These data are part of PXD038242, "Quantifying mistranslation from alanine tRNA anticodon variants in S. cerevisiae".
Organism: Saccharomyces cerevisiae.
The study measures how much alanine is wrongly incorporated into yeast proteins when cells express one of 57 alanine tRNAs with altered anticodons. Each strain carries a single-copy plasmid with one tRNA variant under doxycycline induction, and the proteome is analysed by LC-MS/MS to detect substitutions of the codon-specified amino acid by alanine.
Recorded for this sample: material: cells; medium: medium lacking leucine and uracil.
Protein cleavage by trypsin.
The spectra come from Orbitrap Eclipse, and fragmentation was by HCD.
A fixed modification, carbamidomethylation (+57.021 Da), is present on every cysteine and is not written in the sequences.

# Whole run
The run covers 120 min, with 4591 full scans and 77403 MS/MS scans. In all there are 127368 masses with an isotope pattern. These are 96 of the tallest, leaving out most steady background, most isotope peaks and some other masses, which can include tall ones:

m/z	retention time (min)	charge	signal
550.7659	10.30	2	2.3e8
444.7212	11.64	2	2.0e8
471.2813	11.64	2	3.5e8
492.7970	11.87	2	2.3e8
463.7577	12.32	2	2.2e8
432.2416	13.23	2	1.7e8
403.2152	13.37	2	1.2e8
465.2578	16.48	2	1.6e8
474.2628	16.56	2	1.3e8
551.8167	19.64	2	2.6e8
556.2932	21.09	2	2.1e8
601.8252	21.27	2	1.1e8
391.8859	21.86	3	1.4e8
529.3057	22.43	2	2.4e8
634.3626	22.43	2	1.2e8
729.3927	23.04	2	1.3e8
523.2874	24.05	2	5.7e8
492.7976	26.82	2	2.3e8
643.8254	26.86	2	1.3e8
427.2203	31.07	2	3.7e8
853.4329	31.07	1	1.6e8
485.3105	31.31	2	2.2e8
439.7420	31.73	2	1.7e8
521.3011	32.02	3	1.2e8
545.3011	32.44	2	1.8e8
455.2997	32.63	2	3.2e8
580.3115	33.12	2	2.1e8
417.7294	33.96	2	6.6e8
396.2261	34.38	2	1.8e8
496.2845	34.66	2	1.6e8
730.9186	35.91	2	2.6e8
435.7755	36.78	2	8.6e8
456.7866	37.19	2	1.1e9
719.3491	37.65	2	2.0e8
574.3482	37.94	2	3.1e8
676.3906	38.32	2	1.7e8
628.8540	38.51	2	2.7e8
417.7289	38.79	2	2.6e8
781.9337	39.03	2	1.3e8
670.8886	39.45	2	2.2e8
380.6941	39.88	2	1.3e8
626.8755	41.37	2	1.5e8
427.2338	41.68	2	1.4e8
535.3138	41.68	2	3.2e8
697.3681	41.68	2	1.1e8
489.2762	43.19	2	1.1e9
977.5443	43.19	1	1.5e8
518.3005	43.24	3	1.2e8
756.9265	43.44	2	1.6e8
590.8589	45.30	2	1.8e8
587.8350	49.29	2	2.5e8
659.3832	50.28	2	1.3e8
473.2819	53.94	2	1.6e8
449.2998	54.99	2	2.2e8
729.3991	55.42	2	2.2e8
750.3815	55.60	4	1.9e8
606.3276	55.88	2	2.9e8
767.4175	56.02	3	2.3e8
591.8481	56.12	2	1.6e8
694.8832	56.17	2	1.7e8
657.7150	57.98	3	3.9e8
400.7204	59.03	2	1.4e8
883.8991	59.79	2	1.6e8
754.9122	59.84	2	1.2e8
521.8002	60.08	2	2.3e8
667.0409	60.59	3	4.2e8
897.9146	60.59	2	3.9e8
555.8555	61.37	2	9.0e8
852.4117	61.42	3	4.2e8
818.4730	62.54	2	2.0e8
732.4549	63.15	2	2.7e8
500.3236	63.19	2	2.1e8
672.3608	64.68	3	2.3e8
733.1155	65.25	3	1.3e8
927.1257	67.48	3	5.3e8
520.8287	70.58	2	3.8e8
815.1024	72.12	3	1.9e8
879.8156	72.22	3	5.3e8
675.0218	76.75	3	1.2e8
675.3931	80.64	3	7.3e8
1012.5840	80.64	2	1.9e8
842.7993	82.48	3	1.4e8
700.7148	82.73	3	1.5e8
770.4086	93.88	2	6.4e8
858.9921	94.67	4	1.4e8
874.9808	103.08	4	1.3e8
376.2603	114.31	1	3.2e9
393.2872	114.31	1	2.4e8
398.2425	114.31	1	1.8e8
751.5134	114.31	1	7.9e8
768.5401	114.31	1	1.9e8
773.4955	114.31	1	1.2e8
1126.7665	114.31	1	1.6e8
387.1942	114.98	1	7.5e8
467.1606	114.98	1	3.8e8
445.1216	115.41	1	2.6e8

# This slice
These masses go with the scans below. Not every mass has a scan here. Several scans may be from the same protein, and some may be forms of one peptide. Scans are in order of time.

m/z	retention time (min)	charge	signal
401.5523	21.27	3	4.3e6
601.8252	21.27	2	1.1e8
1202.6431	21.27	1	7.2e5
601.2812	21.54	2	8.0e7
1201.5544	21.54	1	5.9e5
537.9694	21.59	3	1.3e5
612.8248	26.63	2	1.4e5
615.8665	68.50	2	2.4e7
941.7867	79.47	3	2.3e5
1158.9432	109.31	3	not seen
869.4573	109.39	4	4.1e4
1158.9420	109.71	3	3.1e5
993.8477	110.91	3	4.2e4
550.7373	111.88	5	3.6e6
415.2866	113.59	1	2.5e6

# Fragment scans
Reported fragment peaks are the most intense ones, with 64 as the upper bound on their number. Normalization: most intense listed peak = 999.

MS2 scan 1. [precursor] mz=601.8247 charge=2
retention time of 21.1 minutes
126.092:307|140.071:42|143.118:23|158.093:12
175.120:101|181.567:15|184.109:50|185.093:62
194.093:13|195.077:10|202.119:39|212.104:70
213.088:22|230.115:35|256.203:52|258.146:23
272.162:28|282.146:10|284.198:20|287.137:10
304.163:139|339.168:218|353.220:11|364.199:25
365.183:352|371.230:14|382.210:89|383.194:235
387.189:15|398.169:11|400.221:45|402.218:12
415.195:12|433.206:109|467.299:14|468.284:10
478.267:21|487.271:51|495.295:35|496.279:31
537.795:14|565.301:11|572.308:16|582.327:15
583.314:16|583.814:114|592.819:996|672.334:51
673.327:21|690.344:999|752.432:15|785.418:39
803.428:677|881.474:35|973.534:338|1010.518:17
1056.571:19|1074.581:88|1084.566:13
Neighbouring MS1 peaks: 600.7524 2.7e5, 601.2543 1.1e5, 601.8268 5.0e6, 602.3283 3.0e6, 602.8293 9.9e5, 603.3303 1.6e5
Peptide candidates:
* QTK(+42.01)LSK(+42.01)EER | 90%
Protein: Large ribosomal subunit protein uL18 (RPL5, P26321)
Fragment ions: 126.092 imm. K(ac)-NH3, 143.118 imm. K(ac), 158.093 y1-NH3+, 175.120 y1+, 202.119 a2+, 212.104 b2-H2O+, 213.088 b2-NH3+, 230.115 b2+, 256.203 K(+42.01)L-CO internal, 258.146 SK(+42.01) internal, 272.162 TK(+42.01) internal, 284.198 K(+42.01)L internal, 287.137 y2-NH3+, 304.163 y2+, 353.220 K(+42.01)LS-H2O internal, 371.230 K(+42.01)LS internal, 382.210 b3-H2O+, 383.194 b3-NH3+, 387.189 SK(+42.01)E internal, 400.221 b3+, 402.218 y6++, 415.195 y3-H2O+, 433.206 y3+, 478.267 y7-H2O++, 487.271 y7++, 495.295 b4-H2O+, 496.279 b4-NH3+, 537.795 y8++, 582.327 b5-H2O+, 583.314 b5-NH3+, 592.819 prec-H2O++, 672.334 y5-H2O+, 690.344 y5+, 752.432 b6-H2O+, 785.418 y6-H2O+, 803.428 y6+, 881.474 b7-H2O+, 973.534 y7+, 1010.518 b8-H2O+, 1056.571 y8-H2O+, 1074.581 y8+

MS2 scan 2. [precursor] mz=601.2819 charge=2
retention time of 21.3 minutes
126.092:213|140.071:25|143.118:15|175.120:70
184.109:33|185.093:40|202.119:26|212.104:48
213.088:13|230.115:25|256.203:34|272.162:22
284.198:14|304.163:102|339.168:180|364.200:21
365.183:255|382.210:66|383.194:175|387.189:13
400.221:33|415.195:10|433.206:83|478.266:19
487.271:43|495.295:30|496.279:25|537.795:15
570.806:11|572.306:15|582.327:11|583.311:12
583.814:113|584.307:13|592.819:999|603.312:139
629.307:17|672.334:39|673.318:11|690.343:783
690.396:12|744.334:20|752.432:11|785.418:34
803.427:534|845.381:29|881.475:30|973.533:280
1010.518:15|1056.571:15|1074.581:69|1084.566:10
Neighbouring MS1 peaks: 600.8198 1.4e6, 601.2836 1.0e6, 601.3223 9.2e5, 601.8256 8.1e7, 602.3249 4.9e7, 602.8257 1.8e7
Peptide candidates:
* EGK(+42.01)TDYYQR | 90%
Protein: Large ribosomal subunit protein uL18 (RPL5, P26321)
Fragment ions: 126.092 imm. K(ac)-NH3, 143.118 imm. K(ac), 175.120 y1+, 339.168 b3-H2O+, 629.307 y4+, 744.334 y5+, 845.381 y6+

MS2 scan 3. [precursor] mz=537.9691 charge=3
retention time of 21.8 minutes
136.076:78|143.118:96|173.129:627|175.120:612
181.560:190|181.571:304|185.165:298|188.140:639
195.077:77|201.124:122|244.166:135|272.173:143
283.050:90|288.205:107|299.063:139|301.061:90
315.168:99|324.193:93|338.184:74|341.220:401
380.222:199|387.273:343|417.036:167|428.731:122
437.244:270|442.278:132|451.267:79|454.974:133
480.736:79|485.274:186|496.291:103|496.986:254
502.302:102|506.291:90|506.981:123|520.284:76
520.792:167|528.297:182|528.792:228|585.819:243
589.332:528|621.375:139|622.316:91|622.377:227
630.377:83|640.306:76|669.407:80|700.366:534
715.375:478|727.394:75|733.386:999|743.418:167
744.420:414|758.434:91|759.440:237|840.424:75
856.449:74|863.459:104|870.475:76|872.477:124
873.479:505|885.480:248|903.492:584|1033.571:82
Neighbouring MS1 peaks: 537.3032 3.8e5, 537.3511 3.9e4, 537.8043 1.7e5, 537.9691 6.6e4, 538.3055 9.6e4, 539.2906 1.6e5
Peptide candidates:
* LVTQHK(+42.01)AKYNTPK(+42.01) | 45%
* LVTQHK(+42.01)AK(+42.01)YNTPK | 40%
The fragments leave the site open.
Protein: Large ribosomal subunit protein uL18 (RPL5, P26321)
Fragment ions (first sequence): 136.076 imm. Y, 143.118 imm. K(ac), 185.165 a2+, 585.819 y9++, 700.366 y11++, 863.459 y7+, 1033.571 y8+

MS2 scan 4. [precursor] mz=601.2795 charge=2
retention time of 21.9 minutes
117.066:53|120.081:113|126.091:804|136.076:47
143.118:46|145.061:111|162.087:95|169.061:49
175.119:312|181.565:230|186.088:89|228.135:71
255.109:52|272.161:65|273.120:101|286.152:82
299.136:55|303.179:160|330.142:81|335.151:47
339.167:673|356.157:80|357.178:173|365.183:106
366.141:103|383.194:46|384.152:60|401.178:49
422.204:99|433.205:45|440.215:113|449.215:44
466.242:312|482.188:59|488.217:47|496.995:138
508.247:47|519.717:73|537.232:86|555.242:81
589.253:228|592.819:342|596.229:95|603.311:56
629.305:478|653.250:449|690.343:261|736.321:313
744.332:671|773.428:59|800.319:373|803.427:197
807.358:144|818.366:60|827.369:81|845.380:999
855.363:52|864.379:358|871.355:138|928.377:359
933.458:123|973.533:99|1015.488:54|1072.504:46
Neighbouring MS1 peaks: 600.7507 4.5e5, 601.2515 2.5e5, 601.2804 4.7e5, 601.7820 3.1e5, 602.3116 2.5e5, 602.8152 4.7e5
The same precursor as scan 2. Recurring here: scan 2's y1+, y4+, y5+ and y6+.
Peptide candidates:
* EGK(+42.01)TDYYQR | 99%
Protein: Large ribosomal subunit protein uL18 (RPL5, P26321)
Fragment ions: 126.091 imm. K(ac)-NH3, 136.076 imm. Y, 143.118 imm. K(ac), 169.061 b2-H2O+, 175.119 y1+, 228.135 GK(+42.01) internal, 272.161 K(+42.01)T internal, 286.152 y2-NH3+, 303.179 y2+, 339.167 b3-H2O+, 357.178 b3+, 440.215 b4-H2O+, 449.215 y3-NH3+, 466.242 y3+, 508.247 y7++, 555.242 b5-H2O+, 629.305 y4+, 736.321 b6+, 744.332 y5+, 827.369 y6-H2O+, 845.380 y6+, 1015.488 y7+, 1072.504 y8+

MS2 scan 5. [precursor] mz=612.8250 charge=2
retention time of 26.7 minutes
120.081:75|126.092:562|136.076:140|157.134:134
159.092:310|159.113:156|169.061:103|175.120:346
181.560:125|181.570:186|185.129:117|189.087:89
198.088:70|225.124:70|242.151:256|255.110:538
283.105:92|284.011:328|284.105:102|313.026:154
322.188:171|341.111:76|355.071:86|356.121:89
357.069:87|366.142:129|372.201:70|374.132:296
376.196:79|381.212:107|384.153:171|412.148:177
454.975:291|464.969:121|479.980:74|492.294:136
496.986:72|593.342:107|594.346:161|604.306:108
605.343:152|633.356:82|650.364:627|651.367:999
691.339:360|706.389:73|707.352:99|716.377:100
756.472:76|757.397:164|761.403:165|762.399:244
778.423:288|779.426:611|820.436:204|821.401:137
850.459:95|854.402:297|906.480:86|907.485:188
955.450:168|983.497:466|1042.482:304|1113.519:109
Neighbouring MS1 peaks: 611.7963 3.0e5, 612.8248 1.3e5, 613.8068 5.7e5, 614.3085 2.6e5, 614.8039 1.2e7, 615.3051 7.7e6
Peptide candidates:
* AK(+42.01)YNTPK(+42.01)YR | 40%
Protein: Large ribosomal subunit protein uL18 (RPL5, P26321), if the peptide is right
Fragment ions: 126.092 imm. K(ac)-NH3, 136.076 imm. Y, 175.120 y1+, 225.124 b2-NH3+, 242.151 b2+, 604.306 prec-NH3++, 605.343 y4+, 706.389 y5+, 820.436 y6+, 983.497 y7+

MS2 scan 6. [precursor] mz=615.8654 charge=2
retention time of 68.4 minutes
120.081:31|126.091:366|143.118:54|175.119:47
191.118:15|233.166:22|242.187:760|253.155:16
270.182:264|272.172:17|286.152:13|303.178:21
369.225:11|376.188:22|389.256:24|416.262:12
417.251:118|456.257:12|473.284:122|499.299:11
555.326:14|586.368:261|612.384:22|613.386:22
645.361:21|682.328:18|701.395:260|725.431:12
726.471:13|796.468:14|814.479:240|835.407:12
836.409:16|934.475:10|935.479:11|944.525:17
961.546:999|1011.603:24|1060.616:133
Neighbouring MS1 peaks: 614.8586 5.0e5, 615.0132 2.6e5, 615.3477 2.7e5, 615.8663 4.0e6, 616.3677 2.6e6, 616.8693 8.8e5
Peptide candidates:
* K(+42.01)VFLDIGLQR | 99%
Protein: Large ribosomal subunit protein uL18 (RPL5, P26321)
Fragment ions: 120.081 imm. F, 126.091 imm. K(ac)-NH3, 143.118 a1+, 175.119 y1+, 242.187 a2+, 253.155 b2-NH3+, 270.182 b2+, 286.152 y2-NH3+, 303.178 y2+, 376.188 FLD internal, 389.256 a3+, 416.262 y3+, 417.251 b3+, 456.257 y4-NH3+, 473.284 y4+, 586.368 y5+, 645.361 b5+, 701.395 y6+, 796.468 y7-H2O+, 814.479 y7+, 944.525 y8-NH3+, 961.546 y8+, 1060.616 y9+

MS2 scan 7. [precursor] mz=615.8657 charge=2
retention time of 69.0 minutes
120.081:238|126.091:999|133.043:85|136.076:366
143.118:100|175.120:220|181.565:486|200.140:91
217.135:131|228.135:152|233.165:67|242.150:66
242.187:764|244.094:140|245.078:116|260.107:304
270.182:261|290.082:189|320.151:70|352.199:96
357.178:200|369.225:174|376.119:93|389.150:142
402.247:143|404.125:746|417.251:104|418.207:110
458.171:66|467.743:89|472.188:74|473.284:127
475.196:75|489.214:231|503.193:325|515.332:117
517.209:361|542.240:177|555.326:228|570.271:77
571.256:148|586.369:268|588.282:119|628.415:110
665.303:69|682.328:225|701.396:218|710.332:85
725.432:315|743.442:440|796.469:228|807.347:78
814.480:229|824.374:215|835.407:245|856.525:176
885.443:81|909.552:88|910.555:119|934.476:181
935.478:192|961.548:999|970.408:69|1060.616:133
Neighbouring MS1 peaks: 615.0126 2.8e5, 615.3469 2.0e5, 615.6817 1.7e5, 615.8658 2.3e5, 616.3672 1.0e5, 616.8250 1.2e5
The same precursor as scan 6. Shared peaks include scan 6's b3+, y1+, y4+, y5+, y6+, y7+, y8+ and y9+.
Peptide candidates:
* K(+42.01)VFLDIGLQR | 99%
Protein: Large ribosomal subunit protein uL18 (RPL5, P26321)
Fragment ions: 120.081 imm. F, 126.091 imm. K(ac)-NH3, 143.118 a1+, 175.120 y1+, 242.187 a2+, 270.182 b2+, 417.251 b3+, 473.284 y4+, 586.369 y5+, 701.396 y6+, 796.469 y7-H2O+, 814.480 y7+, 961.548 y8+, 1060.616 y9+

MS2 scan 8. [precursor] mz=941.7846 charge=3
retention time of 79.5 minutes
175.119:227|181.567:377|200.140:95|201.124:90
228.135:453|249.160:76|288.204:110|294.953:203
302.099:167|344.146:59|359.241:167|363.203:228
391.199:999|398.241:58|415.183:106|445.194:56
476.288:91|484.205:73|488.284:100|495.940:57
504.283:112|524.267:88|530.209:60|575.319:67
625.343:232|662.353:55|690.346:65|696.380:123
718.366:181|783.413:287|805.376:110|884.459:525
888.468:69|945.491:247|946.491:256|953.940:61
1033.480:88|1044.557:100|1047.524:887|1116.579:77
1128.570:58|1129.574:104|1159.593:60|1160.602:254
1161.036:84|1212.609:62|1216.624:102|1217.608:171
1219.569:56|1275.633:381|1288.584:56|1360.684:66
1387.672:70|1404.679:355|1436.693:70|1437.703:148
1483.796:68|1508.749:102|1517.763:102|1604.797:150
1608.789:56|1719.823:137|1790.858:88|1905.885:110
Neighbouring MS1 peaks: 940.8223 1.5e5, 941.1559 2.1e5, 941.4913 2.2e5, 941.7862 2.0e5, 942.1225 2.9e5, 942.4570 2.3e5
Peptide candidates:
* K(+42.01)GYLADDIDADSLEDIYTSAHEAIR | 95%
Protein: Large ribosomal subunit protein uL18 (RPL5, P26321)
Fragment ions: 175.119 y1+, 200.140 a2+, 201.124 SL internal, 228.135 b2+, 288.204 y2+, 302.099 ADD internal, 344.146 DDI internal, 359.241 y3+, 363.203 a3+, 391.199 b3+, 415.183 LADD internal, 445.194 DSLE internal, 476.288 a4+, 488.284 y4+, 504.283 b4+, 524.267 y9++, 575.319 b5+, 625.343 y5+, 662.353 a6+, 690.346 b6+, 696.380 y6+, 783.413 y7+, 805.376 b7+, 884.459 y8+, 1033.480 b9+, 1047.524 y9+, 1160.602 y10+, 1275.633 y11+, 1404.679 y12+, 1517.763 y13+, 1604.797 y14+, 1719.823 y15+, 1790.858 y16+, 1905.885 y17+

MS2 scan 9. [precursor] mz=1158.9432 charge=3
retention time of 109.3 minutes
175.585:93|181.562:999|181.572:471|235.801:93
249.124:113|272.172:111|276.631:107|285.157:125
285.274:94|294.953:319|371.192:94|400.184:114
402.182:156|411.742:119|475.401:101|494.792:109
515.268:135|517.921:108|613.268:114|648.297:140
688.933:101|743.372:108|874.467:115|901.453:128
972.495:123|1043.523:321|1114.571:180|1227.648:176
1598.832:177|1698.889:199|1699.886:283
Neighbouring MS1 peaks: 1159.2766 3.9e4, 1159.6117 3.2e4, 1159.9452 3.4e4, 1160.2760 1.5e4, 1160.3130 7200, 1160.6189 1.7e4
Peptide candidates:
* FTNK(+42.01)DIICQIISSTITGDVVLAAAYSHELPR | 90%
Protein: Large ribosomal subunit protein uL18 (RPL5, P26321)
Fragment ions: 249.124 b2+, 272.172 y2+, 371.192 GDVV internal, 400.184 NK(+42.01)D internal, 402.182 ICQ internal, 515.268 b4-H2O+, 648.297 b5+, 743.372 b6-H2O+, 874.467 b7+, 901.453 y7+, 972.495 y8+, 1043.523 y9+, 1114.571 y10+, 1227.648 y11+, 1698.889 y16+, 1699.886 y16+ isotope

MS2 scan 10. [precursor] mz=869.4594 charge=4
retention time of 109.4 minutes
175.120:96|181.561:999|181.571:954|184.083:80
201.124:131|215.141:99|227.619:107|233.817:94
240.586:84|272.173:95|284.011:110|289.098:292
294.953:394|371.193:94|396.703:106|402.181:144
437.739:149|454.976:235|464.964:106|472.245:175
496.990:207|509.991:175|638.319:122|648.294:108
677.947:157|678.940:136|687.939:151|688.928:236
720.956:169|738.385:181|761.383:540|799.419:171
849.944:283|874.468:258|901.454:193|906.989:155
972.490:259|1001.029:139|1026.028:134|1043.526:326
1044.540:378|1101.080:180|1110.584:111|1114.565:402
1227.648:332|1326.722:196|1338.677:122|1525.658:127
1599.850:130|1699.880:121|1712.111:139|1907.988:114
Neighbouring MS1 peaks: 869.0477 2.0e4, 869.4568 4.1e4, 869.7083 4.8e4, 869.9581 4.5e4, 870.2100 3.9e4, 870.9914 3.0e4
The same neutral mass as scan 9, at another charge and at about the same time. The peaks in common include scan 9's b5+, b7+, y2+, y7+, y8+, y9+, y10+ and y11+.
Peptide candidates:
* FTNK(+42.01)DIICQIISSTITGDVVLAAAYSHELPR | 70%
* (+42.01)-FTNKDIICQIISSTITGDVVLAAAYSHELPR | 30%
The fragments leave the site open.
Protein: Large ribosomal subunit protein uL18 (RPL5, P26321)
Fragment ions (first sequence): 175.120 y1+, 272.173 y2+, 371.193 GDVV internal, 402.181 ICQ internal, 437.739 b7++, 638.319 b10++, 648.294 b5+, 738.385 y6+, 761.383 b6+, 799.419 y15++, 849.944 y16++, 874.468 b7+, 901.454 y7+, 972.490 y8+, 1043.526 y9+, 1114.565 y10+, 1227.648 y11+, 1326.722 y12+

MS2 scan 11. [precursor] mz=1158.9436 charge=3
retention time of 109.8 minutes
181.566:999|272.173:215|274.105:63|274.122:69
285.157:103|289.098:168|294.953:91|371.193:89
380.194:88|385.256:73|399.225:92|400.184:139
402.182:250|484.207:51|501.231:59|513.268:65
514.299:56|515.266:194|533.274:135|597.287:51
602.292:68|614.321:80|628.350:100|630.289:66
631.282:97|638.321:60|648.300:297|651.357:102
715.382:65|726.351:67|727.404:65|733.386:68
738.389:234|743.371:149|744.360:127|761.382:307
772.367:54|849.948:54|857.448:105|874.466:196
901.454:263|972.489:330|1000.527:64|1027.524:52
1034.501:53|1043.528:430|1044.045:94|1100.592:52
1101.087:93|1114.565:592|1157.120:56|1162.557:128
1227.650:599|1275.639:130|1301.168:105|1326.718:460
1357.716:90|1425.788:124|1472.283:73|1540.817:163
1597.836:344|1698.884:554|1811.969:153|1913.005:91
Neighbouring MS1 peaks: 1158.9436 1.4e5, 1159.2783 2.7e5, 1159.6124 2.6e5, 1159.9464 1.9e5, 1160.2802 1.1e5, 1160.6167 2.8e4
Same precursor as scan 9. The peaks in common include scan 9's b7+, y2+, y7+, y8+, y9+, y10+, y11+ and y16+.
Peptide candidates:
* FTNK(+42.01)DIICQIISSTITGDVVLAAAYSHELPR | 95%
Protein: Large ribosomal subunit protein uL18 (RPL5, P26321)
Fragment ions: 272.173 y2+, 274.105 TGD internal, 274.122 IC internal, 285.157 NK(+42.01) internal, 289.098 CQ internal, 371.193 GDVV internal, 380.194 HEL internal, 385.256 y3+, 399.225 K(+42.01)DI internal, 400.184 NK(+42.01)D internal, 402.182 ICQ internal, 501.231 TNK(+42.01)D internal, 513.268 y9-H2O++, 514.299 y4+, 515.266 b4-H2O+, 533.274 b4+, 630.289 b5-H2O+, 638.321 b10++, 648.300 b5+, 651.357 y5+, 733.386 a6+, 738.389 y6+, 743.371 b6-H2O+, 744.360 b6-NH3+, 761.382 b6+, 849.948 y16++, 857.448 b7-NH3+, 874.466 b7+, 901.454 y7+, 972.489 y8+, 1000.527 y19++, 1034.501 b8+, 1043.528 y9+, 1044.045 y20++, 1100.592 y21++, 1101.087 y21++ isotope, 1114.565 y10+, 1157.120 y22++, 1162.557 b9+, 1227.650 y11+, 1275.639 b10+, 1301.168 y24++, 1326.718 y12+, 1357.716 y25++, 1425.788 y13+, 1540.817 y14+, 1597.836 y15+, 1698.884 y16+, 1811.969 y17+, 1913.005 y18+

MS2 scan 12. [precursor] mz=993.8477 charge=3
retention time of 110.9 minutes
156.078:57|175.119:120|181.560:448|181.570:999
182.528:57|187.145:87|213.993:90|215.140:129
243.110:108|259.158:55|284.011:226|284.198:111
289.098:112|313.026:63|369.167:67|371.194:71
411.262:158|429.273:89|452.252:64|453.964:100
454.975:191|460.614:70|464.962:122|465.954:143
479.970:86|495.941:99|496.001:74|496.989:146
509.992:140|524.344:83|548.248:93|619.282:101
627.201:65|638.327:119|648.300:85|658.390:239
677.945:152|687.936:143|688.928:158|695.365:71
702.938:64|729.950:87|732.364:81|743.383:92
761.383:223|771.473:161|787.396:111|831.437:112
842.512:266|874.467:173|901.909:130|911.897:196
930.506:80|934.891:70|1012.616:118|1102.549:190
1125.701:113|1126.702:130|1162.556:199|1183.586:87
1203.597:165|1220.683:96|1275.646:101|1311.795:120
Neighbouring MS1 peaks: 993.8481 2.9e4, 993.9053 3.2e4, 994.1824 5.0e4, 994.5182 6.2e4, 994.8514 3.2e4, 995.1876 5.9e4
Against scan 9, this peptide measures about 495.29 Da lighter. Shared peaks include scan 9's b5+ and b7+. Moved by the same mass: scan 9's y9+ to 548.248 (y5+ here), y10+ to 619.282 (y6+ here), y11+ to 732.364 (y7+ here), y16+ to 1203.597 (y12+ here).
Peptide candidates:
* FTNK(+42.01)DIICQIISSTITGDVVLAAAYSH | 95%
Protein: Large ribosomal subunit protein uL18 (RPL5, P26321)
Fragment ions: 156.078 y1+, 243.110 y2+, 284.198 VLA internal, 371.194 GDVV internal, 548.248 y5+, 619.282 y6+, 638.327 b10++, 648.300 b5+, 732.364 y7+, 761.383 b6+, 787.396 y16-H2O++, 831.437 y8+, 874.467 b7+, 930.506 y9+, 1102.549 y11+, 1162.556 b9+, 1203.597 y12+, 1275.646 b10+

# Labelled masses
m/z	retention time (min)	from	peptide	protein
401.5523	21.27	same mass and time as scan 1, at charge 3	QTK(+42.01)LSK(+42.01)EER	RPL5
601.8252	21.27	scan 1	QTK(+42.01)LSK(+42.01)EER	RPL5
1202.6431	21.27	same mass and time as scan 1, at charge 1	QTK(+42.01)LSK(+42.01)EER	RPL5
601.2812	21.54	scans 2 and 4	EGK(+42.01)TDYYQR	RPL5
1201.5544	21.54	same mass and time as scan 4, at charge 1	EGK(+42.01)TDYYQR	RPL5
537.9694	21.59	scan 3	LVTQHK(+42.01)AKYNTPK(+42.01) (site uncertain)	RPL5
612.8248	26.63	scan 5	AK(+42.01)YNTPK(+42.01)YR (only a guess)	RPL5, if the peptide is right
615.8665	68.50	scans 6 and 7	K(+42.01)VFLDIGLQR	RPL5
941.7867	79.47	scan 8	K(+42.01)GYLADDIDADSLEDIYTSAHEAIR	RPL5
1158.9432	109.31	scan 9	FTNK(+42.01)DIICQIISSTITGDVVLAAAYSHELPR	RPL5
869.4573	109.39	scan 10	FTNK(+42.01)DIICQIISSTITGDVVLAAAYSHELPR (site uncertain)	RPL5
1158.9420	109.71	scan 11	FTNK(+42.01)DIICQIISSTITGDVVLAAAYSHELPR	RPL5
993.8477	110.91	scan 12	FTNK(+42.01)DIICQIISSTITGDVVLAAAYSH	RPL5
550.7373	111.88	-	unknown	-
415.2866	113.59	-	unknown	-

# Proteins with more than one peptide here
- Scans 1, 2, 3, 4, 6, 7, 8, 9, 10, 11 and 12: 7 peptides of Large ribosomal subunit protein uL18 (RPL5, P26321). These scans cover residues 25-33, 36-48, 55-85, 143-152, 224-248 and 274-282 of its 297 residues. Scan 5 may belong here too.